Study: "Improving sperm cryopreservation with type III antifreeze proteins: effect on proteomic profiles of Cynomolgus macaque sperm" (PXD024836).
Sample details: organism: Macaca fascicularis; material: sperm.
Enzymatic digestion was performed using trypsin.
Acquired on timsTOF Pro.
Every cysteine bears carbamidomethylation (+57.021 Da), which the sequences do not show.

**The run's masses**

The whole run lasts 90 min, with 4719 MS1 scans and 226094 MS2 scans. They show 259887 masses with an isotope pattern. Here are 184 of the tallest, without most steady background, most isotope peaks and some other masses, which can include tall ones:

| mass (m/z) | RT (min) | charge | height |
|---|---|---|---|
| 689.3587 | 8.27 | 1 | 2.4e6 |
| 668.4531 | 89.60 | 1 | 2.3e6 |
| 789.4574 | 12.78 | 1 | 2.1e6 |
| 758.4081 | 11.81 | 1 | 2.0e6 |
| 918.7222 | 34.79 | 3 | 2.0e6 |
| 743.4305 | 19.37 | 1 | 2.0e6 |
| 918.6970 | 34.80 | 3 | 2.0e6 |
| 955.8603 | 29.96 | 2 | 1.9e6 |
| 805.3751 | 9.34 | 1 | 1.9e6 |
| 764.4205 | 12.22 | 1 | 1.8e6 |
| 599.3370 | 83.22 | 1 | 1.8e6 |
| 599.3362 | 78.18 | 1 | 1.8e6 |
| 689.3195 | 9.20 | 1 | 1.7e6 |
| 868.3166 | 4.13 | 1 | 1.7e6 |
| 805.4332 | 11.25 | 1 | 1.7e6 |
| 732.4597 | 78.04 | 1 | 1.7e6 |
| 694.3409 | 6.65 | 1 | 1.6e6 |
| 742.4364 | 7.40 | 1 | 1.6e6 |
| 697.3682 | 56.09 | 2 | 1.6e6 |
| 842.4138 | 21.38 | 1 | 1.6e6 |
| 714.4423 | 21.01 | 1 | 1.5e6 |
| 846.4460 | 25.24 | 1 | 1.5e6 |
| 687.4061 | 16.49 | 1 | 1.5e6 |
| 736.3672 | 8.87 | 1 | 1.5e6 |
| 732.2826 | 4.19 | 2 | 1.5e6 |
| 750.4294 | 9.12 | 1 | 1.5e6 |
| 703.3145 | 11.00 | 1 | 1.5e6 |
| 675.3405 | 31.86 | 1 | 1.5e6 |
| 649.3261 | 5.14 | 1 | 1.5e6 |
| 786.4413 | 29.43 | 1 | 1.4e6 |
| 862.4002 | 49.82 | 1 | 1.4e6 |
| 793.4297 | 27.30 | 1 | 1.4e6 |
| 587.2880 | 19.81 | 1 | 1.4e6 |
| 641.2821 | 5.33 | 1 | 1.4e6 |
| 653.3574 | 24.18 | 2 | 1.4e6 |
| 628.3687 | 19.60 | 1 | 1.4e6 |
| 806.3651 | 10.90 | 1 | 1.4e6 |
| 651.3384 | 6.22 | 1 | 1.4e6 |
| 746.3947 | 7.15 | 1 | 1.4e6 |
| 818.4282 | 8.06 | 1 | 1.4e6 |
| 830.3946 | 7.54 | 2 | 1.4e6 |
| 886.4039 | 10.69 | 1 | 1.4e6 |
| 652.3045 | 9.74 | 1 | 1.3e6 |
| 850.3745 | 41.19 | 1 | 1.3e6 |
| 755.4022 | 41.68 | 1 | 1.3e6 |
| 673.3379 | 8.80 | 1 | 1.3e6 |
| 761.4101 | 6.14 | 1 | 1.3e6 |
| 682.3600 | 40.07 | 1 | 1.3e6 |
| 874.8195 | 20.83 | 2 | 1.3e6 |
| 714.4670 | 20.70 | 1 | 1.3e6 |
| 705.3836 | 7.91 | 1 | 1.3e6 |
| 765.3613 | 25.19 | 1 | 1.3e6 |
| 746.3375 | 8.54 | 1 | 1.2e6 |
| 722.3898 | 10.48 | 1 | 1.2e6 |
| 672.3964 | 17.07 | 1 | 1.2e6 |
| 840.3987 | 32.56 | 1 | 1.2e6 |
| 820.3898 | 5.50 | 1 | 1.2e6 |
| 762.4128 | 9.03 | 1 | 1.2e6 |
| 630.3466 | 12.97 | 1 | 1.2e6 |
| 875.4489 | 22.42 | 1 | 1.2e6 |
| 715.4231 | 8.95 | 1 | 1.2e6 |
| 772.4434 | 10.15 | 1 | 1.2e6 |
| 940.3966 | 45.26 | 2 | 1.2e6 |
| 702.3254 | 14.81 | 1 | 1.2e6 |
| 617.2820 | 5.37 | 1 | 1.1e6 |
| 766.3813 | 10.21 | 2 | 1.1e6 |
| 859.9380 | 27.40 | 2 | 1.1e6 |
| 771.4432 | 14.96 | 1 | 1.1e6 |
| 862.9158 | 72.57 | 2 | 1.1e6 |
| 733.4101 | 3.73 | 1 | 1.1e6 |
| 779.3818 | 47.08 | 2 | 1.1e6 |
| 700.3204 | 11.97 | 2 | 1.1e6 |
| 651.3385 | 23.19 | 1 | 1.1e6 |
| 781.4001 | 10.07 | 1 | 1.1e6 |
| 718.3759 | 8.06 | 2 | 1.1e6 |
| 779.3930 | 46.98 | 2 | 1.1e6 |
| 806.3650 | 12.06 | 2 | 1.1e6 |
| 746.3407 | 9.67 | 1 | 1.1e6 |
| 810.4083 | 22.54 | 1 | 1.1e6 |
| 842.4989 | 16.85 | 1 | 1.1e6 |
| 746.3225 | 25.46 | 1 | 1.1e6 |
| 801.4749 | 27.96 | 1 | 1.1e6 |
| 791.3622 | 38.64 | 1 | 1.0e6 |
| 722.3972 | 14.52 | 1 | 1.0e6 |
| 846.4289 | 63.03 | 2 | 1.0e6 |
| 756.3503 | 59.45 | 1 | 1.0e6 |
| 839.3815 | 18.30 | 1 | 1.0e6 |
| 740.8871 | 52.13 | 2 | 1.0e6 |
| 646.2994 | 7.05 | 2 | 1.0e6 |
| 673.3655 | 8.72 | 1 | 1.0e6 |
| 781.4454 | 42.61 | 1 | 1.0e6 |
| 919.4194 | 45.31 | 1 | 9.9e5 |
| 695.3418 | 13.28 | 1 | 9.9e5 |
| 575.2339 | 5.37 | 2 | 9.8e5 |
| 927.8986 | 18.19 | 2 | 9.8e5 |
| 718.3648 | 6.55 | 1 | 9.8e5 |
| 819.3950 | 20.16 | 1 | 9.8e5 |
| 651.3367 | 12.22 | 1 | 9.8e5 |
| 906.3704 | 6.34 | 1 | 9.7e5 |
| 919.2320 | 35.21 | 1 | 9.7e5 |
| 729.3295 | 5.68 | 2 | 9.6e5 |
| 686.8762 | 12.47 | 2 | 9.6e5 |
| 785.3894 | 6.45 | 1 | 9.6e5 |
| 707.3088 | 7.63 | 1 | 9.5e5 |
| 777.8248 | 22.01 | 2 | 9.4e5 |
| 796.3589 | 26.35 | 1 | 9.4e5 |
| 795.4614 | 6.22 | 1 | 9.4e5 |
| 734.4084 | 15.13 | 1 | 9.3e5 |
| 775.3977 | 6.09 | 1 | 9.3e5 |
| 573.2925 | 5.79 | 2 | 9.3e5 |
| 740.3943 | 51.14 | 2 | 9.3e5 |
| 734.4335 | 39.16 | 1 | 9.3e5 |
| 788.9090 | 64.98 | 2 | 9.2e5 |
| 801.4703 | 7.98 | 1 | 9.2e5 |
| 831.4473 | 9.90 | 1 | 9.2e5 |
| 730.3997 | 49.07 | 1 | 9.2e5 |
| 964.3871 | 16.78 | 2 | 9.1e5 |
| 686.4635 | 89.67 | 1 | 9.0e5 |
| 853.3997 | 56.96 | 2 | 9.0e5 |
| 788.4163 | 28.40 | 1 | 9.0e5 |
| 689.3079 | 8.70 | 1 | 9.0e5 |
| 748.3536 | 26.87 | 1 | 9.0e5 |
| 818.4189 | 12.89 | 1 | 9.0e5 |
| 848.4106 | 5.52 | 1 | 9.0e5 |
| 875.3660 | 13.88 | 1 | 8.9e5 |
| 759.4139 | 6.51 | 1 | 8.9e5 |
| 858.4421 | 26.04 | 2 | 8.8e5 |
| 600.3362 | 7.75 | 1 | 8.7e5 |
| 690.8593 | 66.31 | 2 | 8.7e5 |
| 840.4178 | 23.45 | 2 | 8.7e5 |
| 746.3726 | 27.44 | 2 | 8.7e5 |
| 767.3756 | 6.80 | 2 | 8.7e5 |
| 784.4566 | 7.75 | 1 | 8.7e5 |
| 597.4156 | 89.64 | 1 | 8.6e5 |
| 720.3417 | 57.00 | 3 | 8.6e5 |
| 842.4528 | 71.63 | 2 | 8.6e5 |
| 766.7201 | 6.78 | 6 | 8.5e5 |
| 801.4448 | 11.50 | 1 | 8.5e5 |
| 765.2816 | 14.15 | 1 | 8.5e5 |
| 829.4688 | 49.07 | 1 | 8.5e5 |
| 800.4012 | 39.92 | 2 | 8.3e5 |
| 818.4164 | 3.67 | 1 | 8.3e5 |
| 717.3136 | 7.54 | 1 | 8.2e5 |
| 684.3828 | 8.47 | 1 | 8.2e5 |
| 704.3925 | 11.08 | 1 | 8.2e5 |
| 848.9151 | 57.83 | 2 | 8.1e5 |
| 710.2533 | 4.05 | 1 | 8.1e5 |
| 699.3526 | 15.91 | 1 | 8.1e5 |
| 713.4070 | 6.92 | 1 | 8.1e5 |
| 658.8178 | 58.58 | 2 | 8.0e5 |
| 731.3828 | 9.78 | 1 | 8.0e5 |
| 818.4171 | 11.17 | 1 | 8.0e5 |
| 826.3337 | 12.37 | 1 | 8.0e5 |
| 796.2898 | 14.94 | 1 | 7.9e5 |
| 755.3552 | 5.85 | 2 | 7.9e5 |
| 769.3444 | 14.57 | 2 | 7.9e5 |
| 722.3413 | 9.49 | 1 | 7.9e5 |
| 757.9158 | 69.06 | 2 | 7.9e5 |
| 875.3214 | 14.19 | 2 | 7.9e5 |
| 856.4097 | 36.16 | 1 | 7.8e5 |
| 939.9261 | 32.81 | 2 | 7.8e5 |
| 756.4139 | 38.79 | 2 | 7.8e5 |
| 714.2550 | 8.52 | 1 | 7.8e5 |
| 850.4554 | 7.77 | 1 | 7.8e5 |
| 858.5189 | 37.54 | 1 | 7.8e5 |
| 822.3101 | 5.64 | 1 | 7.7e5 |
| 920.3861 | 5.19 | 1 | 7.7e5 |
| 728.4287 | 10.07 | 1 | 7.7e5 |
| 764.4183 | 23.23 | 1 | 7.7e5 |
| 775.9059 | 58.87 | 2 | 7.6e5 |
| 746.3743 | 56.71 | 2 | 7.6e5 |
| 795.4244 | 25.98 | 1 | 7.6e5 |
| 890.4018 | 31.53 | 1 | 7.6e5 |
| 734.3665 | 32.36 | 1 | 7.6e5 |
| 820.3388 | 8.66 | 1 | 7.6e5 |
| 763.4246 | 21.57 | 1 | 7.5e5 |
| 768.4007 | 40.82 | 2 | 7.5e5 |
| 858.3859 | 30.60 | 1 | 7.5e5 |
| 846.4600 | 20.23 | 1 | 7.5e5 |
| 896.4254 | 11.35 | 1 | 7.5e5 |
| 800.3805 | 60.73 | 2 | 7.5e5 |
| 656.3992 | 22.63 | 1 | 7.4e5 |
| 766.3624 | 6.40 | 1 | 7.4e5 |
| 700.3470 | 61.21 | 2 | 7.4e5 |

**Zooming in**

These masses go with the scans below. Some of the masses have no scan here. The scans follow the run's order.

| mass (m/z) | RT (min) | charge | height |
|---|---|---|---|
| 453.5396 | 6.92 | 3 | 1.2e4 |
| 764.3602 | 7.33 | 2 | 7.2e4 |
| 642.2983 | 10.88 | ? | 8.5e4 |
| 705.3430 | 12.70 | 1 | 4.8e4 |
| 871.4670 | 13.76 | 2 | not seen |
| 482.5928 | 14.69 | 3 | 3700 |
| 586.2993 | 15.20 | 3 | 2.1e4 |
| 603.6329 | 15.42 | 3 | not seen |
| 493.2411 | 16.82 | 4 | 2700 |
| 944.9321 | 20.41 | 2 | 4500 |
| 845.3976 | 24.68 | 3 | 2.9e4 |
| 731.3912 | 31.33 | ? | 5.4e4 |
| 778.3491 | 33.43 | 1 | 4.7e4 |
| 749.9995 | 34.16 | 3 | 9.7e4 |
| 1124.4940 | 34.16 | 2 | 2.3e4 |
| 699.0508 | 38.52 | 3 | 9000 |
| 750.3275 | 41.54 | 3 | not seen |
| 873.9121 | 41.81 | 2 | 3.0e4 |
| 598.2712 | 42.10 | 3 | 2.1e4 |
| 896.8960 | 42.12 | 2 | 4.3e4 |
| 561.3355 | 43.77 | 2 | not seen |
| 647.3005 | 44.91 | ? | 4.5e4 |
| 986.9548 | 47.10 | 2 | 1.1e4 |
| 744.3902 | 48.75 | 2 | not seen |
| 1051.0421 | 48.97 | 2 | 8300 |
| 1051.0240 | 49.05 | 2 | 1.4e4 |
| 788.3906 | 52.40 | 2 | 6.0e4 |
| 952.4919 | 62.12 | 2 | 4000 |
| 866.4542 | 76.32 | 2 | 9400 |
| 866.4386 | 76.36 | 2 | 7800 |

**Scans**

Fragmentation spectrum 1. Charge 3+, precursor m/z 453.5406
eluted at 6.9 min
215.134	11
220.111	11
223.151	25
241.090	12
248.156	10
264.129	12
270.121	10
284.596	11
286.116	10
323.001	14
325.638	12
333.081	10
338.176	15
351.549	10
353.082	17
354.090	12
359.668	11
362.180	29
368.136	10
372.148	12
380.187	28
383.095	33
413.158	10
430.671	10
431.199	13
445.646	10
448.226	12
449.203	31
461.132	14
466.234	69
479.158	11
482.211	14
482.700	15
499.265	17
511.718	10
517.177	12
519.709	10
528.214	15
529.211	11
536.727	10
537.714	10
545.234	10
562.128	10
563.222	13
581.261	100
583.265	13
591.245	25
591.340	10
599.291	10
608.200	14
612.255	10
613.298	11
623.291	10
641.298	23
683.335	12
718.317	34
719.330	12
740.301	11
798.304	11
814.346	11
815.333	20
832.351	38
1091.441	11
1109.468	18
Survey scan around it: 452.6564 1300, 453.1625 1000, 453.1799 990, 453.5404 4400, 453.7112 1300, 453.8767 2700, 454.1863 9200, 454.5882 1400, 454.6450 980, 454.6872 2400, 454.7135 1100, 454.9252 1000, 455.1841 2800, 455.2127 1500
What it could be: {"HLEFNHDQYR": 0.99}
Peak labels: y4 581.261, y3 466.234, y6 832.351, y5 718.317, y3-NH3 449.203, b3-H2O 362.180, b3 380.187, a2 223.151, b5 641.298, y6-NH3 815.333, internal EFNH 528.214, y2 338.176, y3-H2O 448.226, b4 2+ 264.129, y6-H2O 814.346, a5 613.298, y8-NH3 1091.441, y5 2+ 359.668, b5-H2O 623.291

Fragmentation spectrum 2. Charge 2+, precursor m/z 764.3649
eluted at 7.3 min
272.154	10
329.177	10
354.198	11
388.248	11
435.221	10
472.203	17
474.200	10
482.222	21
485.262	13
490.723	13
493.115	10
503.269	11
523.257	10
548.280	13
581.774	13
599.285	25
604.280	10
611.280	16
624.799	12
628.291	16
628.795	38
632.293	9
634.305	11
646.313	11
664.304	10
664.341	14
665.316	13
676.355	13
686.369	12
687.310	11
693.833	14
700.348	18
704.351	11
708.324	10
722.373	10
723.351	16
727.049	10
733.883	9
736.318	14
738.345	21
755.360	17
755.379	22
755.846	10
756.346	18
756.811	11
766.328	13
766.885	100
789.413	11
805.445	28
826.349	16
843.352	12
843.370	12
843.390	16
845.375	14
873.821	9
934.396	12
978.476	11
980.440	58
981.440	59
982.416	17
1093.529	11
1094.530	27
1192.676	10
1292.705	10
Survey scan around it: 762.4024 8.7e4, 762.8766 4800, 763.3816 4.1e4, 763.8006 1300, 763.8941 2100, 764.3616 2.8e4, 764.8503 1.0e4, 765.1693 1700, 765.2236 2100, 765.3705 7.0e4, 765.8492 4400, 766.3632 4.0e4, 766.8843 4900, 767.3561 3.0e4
What it could be: {"SLAYIHSQGVCHR": 0.99}
Peak labels: y8 isotope 981.440, y8 980.440, y10 2+ 628.795, p-H2O 2+ 755.379, y6 756.346, y3 472.203, y7-NH3 826.349, y7 843.390, y5 628.291, y8 2+ 490.723, y9 1093.529, b3 272.154, y11 2+ 664.304, p-NH3 2+ 755.846, b4 435.221

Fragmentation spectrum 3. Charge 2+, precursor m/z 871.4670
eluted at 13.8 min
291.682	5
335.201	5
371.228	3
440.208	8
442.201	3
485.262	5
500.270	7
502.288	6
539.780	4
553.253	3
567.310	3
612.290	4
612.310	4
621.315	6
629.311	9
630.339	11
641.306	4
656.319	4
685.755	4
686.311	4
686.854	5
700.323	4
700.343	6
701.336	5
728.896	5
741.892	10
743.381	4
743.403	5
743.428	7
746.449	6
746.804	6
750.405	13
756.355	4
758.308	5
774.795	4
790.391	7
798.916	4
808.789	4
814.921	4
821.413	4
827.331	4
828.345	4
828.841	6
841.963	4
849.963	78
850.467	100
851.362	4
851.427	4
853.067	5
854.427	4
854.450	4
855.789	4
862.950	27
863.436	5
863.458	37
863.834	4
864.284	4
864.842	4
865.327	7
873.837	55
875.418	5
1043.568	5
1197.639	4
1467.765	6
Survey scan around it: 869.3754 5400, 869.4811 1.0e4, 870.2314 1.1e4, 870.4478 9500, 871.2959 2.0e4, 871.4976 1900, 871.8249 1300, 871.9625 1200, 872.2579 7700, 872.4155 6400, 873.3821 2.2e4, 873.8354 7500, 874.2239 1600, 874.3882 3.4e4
What it could be: {"LEKEEAK[+43.0058]QIQNLQK": 0.75, "LEKEEAKQIQNLQK[+43.0058]": 0.10}
Peak labels for the first candidate: p-NH3 2+ isotope 863.458, p-NH3 2+ 862.950, y12 2+ 750.405, y5 630.339, y12-NH3 2+ 741.892, b5 629.311, b4 500.270, y6 743.428, b6 700.343, y4 502.288, b12 1467.765, y4-NH3 485.262, b10-NH3 2+ 612.310, y7-NH3 854.450, b5-NH3 612.290, y13 2+ 814.921, b7-NH3 854.427, b3 371.228

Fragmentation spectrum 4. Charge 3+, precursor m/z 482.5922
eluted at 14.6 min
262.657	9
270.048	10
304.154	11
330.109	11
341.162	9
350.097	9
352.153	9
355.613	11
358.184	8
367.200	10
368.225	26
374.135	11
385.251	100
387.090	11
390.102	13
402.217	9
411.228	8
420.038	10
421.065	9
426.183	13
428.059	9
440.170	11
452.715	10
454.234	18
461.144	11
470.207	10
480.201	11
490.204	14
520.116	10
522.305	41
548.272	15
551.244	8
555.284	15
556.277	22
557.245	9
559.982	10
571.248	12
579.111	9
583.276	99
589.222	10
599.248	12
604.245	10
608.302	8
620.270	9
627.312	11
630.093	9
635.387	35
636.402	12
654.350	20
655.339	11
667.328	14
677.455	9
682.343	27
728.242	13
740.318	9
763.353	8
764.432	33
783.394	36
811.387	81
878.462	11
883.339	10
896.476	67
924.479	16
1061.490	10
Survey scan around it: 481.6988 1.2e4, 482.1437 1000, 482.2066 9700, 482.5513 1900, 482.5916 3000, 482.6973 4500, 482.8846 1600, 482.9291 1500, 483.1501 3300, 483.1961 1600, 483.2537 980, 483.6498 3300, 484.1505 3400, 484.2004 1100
What it could be: {"AREPEVELHPLR": 0.99}
Peak labels: y3 385.251, b5 583.276, b7 811.387, y4 522.305, a7 783.394, y5 635.387, y6 764.432, b6 682.343, y3-NH3 368.225, a6 654.350, b4 454.234, a5 555.284

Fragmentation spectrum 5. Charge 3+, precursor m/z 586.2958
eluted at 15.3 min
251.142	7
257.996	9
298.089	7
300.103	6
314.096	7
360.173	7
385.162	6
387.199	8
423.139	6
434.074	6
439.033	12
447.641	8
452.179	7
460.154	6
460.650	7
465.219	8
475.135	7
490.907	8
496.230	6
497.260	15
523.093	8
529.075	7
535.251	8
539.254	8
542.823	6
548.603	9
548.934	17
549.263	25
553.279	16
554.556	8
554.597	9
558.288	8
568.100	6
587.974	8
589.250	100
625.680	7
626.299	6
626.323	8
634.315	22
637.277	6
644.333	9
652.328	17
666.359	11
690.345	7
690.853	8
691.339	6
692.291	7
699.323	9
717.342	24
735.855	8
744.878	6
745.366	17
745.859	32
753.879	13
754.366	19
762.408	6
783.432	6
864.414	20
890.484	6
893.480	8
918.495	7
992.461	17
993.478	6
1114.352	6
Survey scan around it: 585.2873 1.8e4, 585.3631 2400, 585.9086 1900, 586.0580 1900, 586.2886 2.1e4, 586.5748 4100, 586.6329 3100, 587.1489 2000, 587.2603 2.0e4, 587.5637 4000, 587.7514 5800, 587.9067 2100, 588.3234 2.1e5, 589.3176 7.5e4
What it could be: {"LHQSSVLQFKPDSDR": 0.90}
Peak labels: y5 589.250, y14 3+ 2nd isotope 549.263, y6 717.342, b6-H2O 634.315, y7 864.414, y13-NH3 2+ 745.366, b6 652.328, y14 3+ isotope 548.934, y8 992.461, b5 553.279, y13 2+ 753.879, y14 3+ 548.603, b5-H2O 535.251, b8 893.480, b12 2+ 690.853, y13-H2O 2+ 744.878

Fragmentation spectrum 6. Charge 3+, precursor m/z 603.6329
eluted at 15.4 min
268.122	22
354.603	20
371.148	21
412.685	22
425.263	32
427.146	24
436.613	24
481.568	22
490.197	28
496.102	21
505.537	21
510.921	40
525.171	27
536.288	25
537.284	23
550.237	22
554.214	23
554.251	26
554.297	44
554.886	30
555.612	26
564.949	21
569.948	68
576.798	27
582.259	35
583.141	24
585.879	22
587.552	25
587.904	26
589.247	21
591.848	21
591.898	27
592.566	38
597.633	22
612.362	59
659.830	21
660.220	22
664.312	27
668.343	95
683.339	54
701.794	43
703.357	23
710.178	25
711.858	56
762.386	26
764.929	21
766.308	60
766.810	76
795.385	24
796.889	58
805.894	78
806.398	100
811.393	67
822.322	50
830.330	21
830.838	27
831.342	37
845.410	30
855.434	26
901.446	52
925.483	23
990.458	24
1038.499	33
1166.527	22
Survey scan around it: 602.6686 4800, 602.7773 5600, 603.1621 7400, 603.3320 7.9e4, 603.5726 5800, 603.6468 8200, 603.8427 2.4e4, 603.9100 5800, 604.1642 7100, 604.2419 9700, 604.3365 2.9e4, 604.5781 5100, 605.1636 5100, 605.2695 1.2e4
What it could be: {"TPSTSPSLHDSSPPALSK": 0.90}
Peak labels: y16 2+ isotope 806.398, y13 2+ 668.343, y16 2+ 805.894, y17 3+ 569.948, y6 612.362, y16-H2O 2+ 796.889, y14 2+ 711.858, y9 901.446, y10 1038.499, y17-H2O 2+ 845.410, y15 2+ 762.386, y14-NH3 2+ 703.357, p-H2O 3+ 597.633, b3-H2O 268.122, y13-NH3 2+ 659.830

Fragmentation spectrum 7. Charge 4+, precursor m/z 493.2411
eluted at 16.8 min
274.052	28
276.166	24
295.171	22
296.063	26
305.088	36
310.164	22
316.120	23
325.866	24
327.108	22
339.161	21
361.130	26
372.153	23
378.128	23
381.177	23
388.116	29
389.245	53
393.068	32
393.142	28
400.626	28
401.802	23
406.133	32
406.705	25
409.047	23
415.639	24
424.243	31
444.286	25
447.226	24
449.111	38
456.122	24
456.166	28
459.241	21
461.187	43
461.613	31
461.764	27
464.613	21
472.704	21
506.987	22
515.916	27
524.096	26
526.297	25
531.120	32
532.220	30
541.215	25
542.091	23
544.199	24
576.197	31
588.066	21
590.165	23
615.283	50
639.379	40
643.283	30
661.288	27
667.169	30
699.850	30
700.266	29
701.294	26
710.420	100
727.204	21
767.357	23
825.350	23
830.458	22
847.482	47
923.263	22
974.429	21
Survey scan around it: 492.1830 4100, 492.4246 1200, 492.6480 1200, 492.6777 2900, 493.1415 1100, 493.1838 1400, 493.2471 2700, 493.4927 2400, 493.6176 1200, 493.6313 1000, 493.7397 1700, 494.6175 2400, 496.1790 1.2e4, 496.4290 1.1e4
What it could be: {"VGDHYALDDHHALHLTR": 0.85, "another sequence or form": 0.15}
Peak labels: y6 710.420, y3 389.245, a6 615.283, y7 847.482, y5 639.379, y7 2+ 424.243, b6 643.283, y12 2+ 699.850, y4 526.297, y2 276.166, y7-NH3 830.458

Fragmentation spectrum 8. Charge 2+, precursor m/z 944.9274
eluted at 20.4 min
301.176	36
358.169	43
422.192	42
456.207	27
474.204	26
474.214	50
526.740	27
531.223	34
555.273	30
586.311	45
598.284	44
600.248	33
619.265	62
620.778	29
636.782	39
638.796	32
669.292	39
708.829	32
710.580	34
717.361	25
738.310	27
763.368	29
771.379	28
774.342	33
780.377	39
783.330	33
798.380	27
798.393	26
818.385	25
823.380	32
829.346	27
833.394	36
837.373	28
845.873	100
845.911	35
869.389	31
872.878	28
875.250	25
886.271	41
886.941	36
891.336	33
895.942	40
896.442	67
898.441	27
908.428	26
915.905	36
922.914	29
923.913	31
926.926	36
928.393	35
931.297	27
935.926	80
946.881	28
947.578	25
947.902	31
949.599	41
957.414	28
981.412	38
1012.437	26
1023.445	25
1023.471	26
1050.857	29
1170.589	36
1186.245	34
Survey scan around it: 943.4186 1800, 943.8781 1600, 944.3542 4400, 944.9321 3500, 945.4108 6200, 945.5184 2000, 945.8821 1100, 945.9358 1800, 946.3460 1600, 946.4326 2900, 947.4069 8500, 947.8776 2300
What it could be: {"TPSTSPSLHDSS[+79.9663]PPALSK": 0.35, "TPSTSPSLHDS[+79.9663]SPPALSK": 0.30, "another sequence or form": 0.35}
Peak labels for the first candidate: y16 2+ 845.873, p-H2O 2+ 935.926, p-H3PO4 2+ isotope 896.442, b5 474.214, p-H3PO4 2+ 895.942, y9 981.412, b13-H3PO4 2+ 638.796, b8 771.379, y16-NH3 2+ 837.373, b5-H2O 456.207, b10 1023.471, b9 908.428

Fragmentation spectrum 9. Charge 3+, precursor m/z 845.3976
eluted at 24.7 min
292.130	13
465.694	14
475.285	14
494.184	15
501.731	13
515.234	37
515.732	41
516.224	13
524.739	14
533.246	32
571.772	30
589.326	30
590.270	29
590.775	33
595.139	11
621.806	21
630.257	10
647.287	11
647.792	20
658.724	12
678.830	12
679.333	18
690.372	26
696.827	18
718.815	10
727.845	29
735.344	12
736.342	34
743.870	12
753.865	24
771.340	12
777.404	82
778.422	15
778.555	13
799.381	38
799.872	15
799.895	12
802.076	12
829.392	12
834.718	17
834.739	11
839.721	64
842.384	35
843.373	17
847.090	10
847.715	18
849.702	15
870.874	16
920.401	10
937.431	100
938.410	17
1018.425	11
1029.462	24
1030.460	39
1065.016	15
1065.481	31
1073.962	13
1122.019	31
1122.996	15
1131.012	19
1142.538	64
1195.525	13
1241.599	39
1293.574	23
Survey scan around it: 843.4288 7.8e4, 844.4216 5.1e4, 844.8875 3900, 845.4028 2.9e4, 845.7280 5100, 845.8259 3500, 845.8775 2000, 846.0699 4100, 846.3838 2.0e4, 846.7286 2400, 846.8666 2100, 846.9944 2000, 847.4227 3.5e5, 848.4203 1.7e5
What it could be: {"YQDSLGHEVIVNNQCSTNSLQK": 0.99}
Peak labels: y8 937.431, y7 777.404, p-NH3 3+ 839.721, b10 1142.538, b9 2+ isotope 515.732, b18 2+ 1030.460, b11 1241.599, b14 2+ 799.381, b9 2+ 515.234, y10 2+ isotope 590.775, y9 2+ 533.246, y9 1065.481, y20 2+ 1122.019, b10 2+ 571.772, y5 589.326, y10 2+ 590.270, y6 690.372, b9 1029.462, y11 1293.574, y12 2+ 696.827, b15-NH3 2+ 870.874, b4 494.184, y9-NH3 2+ 524.739, b8 2+ 465.694, y4 475.285, b2 292.130, b19 2+ 1073.962, b13 2+ 735.344, y11 2+ 647.287, y8-NH3 920.401

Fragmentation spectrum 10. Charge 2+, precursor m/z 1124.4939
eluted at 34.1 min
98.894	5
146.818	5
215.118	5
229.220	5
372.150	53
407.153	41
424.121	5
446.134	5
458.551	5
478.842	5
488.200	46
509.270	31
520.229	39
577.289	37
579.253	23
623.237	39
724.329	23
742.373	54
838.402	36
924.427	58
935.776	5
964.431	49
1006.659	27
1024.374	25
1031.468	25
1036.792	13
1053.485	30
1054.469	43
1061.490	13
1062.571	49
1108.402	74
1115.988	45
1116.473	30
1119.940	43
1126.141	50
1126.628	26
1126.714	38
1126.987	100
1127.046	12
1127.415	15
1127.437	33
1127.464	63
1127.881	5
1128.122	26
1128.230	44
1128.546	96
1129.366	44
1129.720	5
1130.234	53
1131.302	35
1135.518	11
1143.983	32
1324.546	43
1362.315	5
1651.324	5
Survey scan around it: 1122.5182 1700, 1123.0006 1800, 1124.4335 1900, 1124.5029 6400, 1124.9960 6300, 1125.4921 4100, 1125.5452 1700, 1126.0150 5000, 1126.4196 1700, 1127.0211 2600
What it could be: {"WHYNEQSLHESLFGEESR": 0.90}
Peak labels: y8 924.427, p-NH3 2+ 1115.988, b10 1324.546, y4 520.229, y9 1053.485, y17 2+ 1031.468, y6 724.329

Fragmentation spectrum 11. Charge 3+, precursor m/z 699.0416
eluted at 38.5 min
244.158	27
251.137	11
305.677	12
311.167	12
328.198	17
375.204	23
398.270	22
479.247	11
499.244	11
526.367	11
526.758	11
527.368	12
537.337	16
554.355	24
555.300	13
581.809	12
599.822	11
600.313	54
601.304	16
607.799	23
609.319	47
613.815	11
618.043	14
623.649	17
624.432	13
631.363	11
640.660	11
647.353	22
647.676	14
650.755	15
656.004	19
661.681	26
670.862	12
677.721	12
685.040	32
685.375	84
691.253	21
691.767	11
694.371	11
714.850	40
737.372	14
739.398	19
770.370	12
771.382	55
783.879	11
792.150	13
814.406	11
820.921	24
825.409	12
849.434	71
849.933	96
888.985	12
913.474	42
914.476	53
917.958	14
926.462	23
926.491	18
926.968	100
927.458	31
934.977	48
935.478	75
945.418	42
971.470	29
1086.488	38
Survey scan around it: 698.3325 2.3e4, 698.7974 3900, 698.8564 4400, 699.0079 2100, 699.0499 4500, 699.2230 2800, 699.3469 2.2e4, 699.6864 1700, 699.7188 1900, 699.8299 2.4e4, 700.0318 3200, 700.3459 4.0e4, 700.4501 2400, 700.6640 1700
What it could be: {"LIK[+43.0058]GVIVDKDFSHPQMPK": 0.90}
Peak labels: y15 2+ isotope 849.933, y16 2+ isotope 935.478, y15 2+ 849.434, y13 2+ 771.382, y5 600.313, y16 2+ 934.977, y12 2+ 714.850, y9 1086.488, y8 971.470, b5 554.355, y14 2+ 820.921, y16-NH3 2+ 926.462, y3 375.204, y10 2+ 607.799, b3 398.270, b13-H2O 2+ 739.398, b16 2+ 926.491, internal K[+43.0058]GV 328.198, b5-NH3 537.337, b16-NH3 2+ 917.958, y6 737.372, a5 526.367

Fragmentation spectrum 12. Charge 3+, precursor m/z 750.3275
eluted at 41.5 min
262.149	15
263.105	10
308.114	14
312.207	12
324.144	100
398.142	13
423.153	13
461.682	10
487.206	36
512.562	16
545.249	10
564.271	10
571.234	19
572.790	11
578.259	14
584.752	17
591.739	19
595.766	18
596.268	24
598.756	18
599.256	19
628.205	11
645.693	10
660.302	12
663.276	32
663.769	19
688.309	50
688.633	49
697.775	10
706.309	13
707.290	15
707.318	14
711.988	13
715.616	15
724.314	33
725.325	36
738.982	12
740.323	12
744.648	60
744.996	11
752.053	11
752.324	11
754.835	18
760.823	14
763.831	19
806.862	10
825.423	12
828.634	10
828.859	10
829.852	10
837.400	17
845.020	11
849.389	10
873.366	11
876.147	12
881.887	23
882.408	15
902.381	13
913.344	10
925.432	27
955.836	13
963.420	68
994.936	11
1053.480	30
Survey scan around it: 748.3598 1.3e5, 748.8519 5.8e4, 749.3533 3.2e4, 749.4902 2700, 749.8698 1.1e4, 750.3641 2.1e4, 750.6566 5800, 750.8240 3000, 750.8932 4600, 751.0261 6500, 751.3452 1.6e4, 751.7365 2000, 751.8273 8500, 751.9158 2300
What it could be: {"WHYN[+0.9840]EQSLHESLFGEESR": 0.40, "WHYNEQ[+0.9840]SLHESLFGEESR": 0.35, "another sequence or form": 0.25}
Peak labels for the first candidate: b2 324.144, y16 2+ 963.420, p-NH3 3+ 744.648, b3 487.206, y6 724.314, b10 2+ 663.276, y9 1053.480, y10 2+ isotope 596.268, y15 2+ 881.887, b9 2+ isotope 599.256, b9 2+ 598.756, y10 2+ 595.766, y7 837.400, y6-NH3 707.290, y2 262.149, y6-H2O 706.309, y15-NH3 2+ 873.366, b11-H2O 2+ 697.775

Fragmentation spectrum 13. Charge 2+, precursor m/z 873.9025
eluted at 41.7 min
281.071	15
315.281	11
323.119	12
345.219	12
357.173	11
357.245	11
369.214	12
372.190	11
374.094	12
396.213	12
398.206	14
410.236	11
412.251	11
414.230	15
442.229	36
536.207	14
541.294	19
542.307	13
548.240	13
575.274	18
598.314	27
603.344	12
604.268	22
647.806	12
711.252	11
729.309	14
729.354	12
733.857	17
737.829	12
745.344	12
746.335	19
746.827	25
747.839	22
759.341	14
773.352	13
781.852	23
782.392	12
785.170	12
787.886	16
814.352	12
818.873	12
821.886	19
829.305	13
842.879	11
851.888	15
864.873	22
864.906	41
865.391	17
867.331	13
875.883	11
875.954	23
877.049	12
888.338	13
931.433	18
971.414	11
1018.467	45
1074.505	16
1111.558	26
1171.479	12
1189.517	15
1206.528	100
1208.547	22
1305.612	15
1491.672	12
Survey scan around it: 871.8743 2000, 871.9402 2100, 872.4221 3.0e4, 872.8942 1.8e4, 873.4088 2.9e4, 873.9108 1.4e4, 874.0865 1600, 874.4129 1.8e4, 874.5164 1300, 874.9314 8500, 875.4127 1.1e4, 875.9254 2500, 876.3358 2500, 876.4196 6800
What it could be: {"ALAGEVGMSNELDDVAR": 0.90}
Peak labels: y11 1206.528, y9 1018.467, p-H2O 2+ 864.906, b5 442.229, b7 598.314, y15 2+ 781.852, b6 541.294, y14 2+ 746.335, y8 931.433, y5 575.274, p-NH3 2+ 865.391, a5 414.230, y12 1305.612, y11-NH3 1189.517, y15-NH3 2+ 773.352, y14-NH3 2+ 737.829, b8 729.354, y14 1491.672, y3 345.219, internal NEL 357.173

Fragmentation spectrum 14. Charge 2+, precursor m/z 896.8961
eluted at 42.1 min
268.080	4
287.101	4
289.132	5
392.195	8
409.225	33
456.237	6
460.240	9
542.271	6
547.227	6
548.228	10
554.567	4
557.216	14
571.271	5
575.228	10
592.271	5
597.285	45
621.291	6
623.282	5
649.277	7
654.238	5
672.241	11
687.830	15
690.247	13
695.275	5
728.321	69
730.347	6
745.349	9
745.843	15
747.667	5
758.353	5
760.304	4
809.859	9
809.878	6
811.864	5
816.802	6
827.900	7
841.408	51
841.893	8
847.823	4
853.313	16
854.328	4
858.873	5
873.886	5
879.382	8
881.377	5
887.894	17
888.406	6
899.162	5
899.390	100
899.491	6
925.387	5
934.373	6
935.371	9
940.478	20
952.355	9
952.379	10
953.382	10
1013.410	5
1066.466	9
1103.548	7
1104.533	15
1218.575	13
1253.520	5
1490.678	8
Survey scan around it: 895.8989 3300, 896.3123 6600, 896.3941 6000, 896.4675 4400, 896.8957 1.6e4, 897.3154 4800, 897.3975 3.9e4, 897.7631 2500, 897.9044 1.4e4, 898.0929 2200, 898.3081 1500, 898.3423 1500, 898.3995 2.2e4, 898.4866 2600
What it could be: {"SSEN[+0.9840]GVDYVIMGMPHR": 0.99}
Peak labels: y6 728.321, y7 841.408, y5 597.285, y3 409.225, y8 940.478, p-H2O 2+ 887.894, b8 853.313, y12 2+ 687.830, b6-H2O 557.216, b7 690.247, y10 1218.575, b7-H2O 672.241, b9 isotope 953.382, b6 575.228, b9 952.379, y13 2+ 745.349, b9-NH3 935.371, b15 2+ 809.859, y3-NH3 392.195, y9 1103.548, a6 547.227, y14 2+ 809.878, b9-H2O 934.373, p-NH3 2+ 888.406, b12 1253.520

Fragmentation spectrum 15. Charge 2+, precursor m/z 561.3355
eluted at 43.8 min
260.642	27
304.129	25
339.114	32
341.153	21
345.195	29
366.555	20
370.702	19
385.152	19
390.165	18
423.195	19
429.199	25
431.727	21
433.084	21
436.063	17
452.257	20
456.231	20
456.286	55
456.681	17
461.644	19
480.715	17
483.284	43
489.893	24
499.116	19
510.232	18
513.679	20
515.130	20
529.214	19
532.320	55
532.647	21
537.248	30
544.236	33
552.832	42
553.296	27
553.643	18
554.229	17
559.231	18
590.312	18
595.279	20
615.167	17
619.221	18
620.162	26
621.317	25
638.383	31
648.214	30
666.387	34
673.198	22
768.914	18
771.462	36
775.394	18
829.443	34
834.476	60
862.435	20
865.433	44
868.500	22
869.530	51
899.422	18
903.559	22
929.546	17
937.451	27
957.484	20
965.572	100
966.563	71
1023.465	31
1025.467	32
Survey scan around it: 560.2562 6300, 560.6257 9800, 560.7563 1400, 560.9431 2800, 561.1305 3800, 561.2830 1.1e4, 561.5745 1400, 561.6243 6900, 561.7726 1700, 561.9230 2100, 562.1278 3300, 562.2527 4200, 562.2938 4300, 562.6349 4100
What it could be: {"RPPTTLPALR": 0.95}
Peak labels: y9 965.572, b8 834.476, y4 456.286, y9 2+ 483.284, p-NH3 2+ 552.832, y7 771.462, b6 666.387, b5 553.296, b4 452.257, b9-H2O 929.546

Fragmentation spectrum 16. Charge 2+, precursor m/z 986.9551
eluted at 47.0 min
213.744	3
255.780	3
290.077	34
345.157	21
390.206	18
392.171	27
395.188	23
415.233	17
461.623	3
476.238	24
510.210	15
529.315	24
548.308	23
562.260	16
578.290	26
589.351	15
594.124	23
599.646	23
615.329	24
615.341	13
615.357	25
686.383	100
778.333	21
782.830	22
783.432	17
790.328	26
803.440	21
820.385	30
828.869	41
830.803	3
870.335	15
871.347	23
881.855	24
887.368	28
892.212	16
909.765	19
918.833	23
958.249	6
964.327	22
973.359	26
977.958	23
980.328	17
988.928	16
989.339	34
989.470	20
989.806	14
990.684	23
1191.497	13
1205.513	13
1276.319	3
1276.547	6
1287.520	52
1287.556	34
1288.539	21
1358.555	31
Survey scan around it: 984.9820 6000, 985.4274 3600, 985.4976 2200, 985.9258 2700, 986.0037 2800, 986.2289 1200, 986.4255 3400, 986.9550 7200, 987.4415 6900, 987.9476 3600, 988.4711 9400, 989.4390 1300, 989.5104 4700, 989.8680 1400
What it could be: {"FGLPLSAPPAEDSADDSGAR": 0.90}
Peak labels: b7 686.383, y13 1287.556, y14 1358.555, b6 615.357, internal PPAE 395.188, p-H2O 2+ 977.958, y8 778.333, y4 390.206, b8 783.432, b4 415.233

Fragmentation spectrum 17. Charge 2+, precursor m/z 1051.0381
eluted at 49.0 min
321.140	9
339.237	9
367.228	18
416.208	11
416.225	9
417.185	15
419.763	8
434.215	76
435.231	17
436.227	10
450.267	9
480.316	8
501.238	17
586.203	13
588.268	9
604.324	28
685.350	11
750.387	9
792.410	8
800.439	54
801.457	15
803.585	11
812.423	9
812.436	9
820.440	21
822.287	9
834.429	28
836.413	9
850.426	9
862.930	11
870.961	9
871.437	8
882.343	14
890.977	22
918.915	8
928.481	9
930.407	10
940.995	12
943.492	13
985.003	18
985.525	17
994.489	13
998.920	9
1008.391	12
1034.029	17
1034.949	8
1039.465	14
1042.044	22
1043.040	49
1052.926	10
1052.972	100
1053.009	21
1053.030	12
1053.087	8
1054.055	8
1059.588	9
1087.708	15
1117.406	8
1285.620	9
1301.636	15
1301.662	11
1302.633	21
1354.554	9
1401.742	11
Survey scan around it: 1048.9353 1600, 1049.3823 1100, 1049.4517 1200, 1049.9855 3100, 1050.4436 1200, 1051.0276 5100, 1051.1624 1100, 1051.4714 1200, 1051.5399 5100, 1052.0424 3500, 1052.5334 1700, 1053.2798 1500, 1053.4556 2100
What it could be: {"IWNSSLQTNKEPVGILTSN": 0.80, "another sequence or form": 0.20}
Peak labels: y4 434.215, y8 800.439, y6 604.324, b15 2+ 834.429, b16 2+ 890.977, p-H2O 2+ 1042.044, b11 isotope 1302.633, b18 2+ 985.003, internal PVGI 367.228, b4 501.238, y4-NH3 417.185, b11 1301.636, y18 2+ 994.489, y4-H2O 416.208, y3 321.140, b5 588.268, y15-NH3 2+ 792.410

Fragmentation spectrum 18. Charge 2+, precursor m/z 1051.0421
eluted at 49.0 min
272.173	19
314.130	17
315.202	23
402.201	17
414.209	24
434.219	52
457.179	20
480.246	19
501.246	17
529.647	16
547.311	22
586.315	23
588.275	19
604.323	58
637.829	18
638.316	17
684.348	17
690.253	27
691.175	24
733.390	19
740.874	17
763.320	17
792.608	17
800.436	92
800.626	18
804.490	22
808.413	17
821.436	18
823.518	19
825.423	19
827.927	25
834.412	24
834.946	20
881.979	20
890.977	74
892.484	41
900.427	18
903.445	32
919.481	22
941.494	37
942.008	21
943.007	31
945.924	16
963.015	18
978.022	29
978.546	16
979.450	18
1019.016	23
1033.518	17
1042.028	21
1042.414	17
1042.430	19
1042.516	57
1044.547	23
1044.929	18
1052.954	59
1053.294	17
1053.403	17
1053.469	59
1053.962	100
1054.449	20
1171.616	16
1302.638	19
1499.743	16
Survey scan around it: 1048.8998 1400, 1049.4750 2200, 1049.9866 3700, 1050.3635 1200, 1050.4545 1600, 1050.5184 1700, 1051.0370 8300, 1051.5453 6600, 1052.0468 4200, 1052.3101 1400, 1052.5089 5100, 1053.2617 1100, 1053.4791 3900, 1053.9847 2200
What it could be: {"IWNSSLQTNKEPVGILTSN": 0.99}
Peak labels: y8 800.436, b16 2+ 890.977, y6 604.323, p-NH3 2+ 1042.516, y4 434.219, b17 2+ 941.494, b3 414.209, y11 2+ 586.315, y5 547.311, p-H2O 2+ 1042.028, b16-H2O 2+ 881.979, a2 272.173, b5 588.275, b15-H2O 2+ 825.423, b4 501.246, b13-NH3 2+ 740.874, y11 1171.616

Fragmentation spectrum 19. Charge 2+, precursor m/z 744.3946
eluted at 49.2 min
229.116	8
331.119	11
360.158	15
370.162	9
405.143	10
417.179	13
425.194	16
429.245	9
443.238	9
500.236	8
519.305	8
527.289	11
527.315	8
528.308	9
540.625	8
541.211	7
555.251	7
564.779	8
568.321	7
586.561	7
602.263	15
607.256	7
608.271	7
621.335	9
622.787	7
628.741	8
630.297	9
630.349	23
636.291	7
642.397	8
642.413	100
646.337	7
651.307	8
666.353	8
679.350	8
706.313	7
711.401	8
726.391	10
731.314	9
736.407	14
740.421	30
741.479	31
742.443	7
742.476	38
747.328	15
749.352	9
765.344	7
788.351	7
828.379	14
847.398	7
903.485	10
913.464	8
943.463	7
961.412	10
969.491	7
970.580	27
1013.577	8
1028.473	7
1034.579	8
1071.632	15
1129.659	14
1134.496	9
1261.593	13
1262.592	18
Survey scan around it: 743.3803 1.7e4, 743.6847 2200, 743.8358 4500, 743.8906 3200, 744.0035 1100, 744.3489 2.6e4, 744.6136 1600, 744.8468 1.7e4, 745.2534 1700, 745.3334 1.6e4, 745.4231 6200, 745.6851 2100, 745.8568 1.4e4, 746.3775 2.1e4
What it could be: {"LDMGTTQVPLATLK": 0.90}
Peak labels: y6 642.413, y7 741.479, y9 970.580, y12 2+ 630.349, y10 1071.632, b3 360.158, b7 747.328, b8-H2O 828.379, b4 417.179, internal DMGT 405.143, b2 229.116, y13-NH3 2+ 679.350, y10-H2O 2+ 527.315

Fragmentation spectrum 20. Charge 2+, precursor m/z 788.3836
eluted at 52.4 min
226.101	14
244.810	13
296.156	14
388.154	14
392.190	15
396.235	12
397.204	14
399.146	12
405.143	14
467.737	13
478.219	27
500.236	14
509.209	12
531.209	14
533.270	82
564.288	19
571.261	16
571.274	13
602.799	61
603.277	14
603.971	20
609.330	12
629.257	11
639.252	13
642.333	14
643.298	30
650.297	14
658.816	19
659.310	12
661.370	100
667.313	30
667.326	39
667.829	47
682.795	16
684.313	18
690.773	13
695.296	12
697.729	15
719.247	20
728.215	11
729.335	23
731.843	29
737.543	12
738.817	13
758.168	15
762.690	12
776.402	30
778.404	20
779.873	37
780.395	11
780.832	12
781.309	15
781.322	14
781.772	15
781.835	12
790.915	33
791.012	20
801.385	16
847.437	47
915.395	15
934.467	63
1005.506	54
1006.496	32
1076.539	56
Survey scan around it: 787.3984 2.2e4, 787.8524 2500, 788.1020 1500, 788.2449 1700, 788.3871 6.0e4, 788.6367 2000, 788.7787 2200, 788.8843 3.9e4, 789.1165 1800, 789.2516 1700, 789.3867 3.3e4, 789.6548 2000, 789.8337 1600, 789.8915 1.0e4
What it could be: {"LEEQAASADKPNFR": 0.99}
Peak labels: y5 661.370, y4 533.270, y8 934.467, y11 2+ 602.799, y10 1076.539, y9 1005.506, y12 2+ isotope 667.829, y7 847.437, y12 2+ 667.326, p-NH3 2+ 779.873, y6 776.402, y13 2+ 731.843, b7 729.335, y12-NH3 2+ 658.816, b9 915.395, b4 500.236, b5 571.274, y8 2+ 467.737

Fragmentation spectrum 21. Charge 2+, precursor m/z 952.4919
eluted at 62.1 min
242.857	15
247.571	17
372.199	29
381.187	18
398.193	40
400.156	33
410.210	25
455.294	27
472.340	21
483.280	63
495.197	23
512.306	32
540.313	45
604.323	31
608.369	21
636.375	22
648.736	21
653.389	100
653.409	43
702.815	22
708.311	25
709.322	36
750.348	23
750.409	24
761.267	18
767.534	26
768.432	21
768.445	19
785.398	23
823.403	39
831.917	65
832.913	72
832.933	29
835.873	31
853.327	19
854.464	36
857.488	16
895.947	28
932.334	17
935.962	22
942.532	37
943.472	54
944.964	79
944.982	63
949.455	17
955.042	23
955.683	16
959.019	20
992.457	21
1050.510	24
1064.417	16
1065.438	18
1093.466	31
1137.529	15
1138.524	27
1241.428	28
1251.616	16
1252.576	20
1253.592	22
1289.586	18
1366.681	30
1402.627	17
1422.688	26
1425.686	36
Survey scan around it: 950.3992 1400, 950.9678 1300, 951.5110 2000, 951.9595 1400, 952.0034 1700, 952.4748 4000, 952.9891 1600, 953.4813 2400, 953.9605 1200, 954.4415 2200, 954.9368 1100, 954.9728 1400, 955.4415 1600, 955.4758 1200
What it could be: {"LQQLGLNSTCDDSILVK": 0.90}
Peak labels: b6 653.389, y15 2+ 831.917, b4 483.280, p-H2O 2+ 943.472, b5 540.313, y15-NH3 2+ 823.403, b8 854.464, y16 2+ 895.947, a4 455.294, y9 1050.510, b7-NH3 750.409, b6-NH3 636.375, y4 472.340, y8 949.455, y10 1137.529

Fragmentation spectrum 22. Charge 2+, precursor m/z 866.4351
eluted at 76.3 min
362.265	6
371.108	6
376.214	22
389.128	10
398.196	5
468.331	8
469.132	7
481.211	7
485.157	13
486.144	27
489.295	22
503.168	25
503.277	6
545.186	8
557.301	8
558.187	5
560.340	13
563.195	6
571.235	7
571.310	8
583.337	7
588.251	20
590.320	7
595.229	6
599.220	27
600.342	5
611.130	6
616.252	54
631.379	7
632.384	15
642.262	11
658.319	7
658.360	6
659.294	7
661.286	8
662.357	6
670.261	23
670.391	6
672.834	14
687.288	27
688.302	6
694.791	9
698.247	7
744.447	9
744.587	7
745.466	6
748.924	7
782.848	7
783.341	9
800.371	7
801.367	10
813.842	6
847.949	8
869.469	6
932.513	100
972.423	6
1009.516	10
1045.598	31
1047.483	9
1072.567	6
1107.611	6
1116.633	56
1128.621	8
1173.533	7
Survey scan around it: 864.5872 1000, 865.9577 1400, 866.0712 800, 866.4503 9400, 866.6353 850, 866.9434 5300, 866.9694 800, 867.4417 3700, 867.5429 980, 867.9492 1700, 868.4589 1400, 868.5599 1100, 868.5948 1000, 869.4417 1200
What it could be: {"GDESNIAIGMIAALTQK": 0.90}
Peak labels: y9 932.513, y11 1116.633, b6 616.252, y10 1045.598, b6-NH3 599.220, b5-NH3 486.144, b7 687.288, b5 503.168, b7-NH3 670.261, y3 376.214, y4 489.295, b5-H2O 485.157, y5 560.340, b4 389.128, y7 744.447, b8-NH3 783.341, b8 800.371, a7 659.294

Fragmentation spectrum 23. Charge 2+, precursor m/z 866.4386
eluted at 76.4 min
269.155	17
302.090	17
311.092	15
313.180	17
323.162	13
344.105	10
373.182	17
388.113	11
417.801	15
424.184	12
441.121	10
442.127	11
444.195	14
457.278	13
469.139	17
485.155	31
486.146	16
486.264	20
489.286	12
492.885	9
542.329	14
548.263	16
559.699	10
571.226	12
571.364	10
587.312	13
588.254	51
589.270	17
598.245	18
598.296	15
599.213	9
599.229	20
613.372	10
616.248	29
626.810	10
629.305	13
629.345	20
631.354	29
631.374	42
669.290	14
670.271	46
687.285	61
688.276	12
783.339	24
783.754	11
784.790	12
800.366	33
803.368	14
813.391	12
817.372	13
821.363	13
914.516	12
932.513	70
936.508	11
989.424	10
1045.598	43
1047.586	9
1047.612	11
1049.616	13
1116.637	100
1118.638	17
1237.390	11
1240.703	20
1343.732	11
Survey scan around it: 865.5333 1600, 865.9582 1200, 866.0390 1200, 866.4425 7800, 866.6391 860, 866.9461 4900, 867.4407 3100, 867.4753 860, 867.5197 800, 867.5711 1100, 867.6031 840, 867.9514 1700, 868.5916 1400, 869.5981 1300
Same precursor as scan 22 and at about the same time. Shared peaks include that scan's b6, b7, b8, y9, y10 and y11.
What it could be: {"GDESNIAIGMIAALTQK": 0.90}
Peak labels: y11 1116.637, y9 932.513, b7 687.285, a6 588.254, b7-NH3 670.271, y10 1045.598, y6 631.374, b8 800.366, b5-H2O 485.155, b6 616.248, b8-NH3 783.339, b6-NH3 599.229, b6-H2O 598.245, b3 302.090, b5-NH3 486.146, y5-H2O 542.329, b7-H2O 669.290, y9-H2O 914.516, y13 1343.732, y6-H2O 613.372

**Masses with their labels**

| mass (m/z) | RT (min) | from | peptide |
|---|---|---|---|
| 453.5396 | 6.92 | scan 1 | HLEFNHDQYR |
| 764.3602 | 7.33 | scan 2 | SLAYIHSQGVCHR |
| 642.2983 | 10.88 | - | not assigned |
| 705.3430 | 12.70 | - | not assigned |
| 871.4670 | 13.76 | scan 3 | LEKEEAK[+43.0058]QIQNLQK (site uncertain) |
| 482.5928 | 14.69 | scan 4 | AREPEVELHPLR |
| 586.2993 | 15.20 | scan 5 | LHQSSVLQFKPDSDR |
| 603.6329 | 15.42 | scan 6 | TPSTSPSLHDSSPPALSK |
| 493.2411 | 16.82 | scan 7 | VGDHYALDDHHALHLTR |
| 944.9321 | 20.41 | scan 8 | TPSTSPSLHDSS[+79.9663]PPALSK (only a guess) |
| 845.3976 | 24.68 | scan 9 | YQDSLGHEVIVNNQCSTNSLQK |
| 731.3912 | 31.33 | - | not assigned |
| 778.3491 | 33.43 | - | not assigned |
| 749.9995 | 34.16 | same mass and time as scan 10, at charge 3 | WHYNEQSLHESLFGEESR |
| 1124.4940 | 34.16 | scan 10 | WHYNEQSLHESLFGEESR |
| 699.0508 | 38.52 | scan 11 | LIK[+43.0058]GVIVDKDFSHPQMPK |
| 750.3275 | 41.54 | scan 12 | WHYN[+0.9840]EQSLHESLFGEESR (only a guess) |
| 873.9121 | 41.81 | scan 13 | ALAGEVGMSNELDDVAR |
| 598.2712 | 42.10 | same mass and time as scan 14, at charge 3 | SSEN[+0.9840]GVDYVIMGMPHR |
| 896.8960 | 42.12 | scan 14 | SSEN[+0.9840]GVDYVIMGMPHR |
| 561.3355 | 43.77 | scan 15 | RPPTTLPALR |
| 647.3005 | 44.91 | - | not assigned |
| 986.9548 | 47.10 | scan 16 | FGLPLSAPPAEDSADDSGAR |
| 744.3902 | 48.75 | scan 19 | LDMGTTQVPLATLK |
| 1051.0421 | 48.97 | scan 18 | IWNSSLQTNKEPVGILTSN |
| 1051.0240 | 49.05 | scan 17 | IWNSSLQTNKEPVGILTSN (uncertain) |
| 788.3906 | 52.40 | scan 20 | LEEQAASADKPNFR |
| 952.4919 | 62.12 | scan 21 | LQQLGLNSTCDDSILVK |
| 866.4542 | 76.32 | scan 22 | GDESNIAIGMIAALTQK |
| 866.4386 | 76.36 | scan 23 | GDESNIAIGMIAALTQK |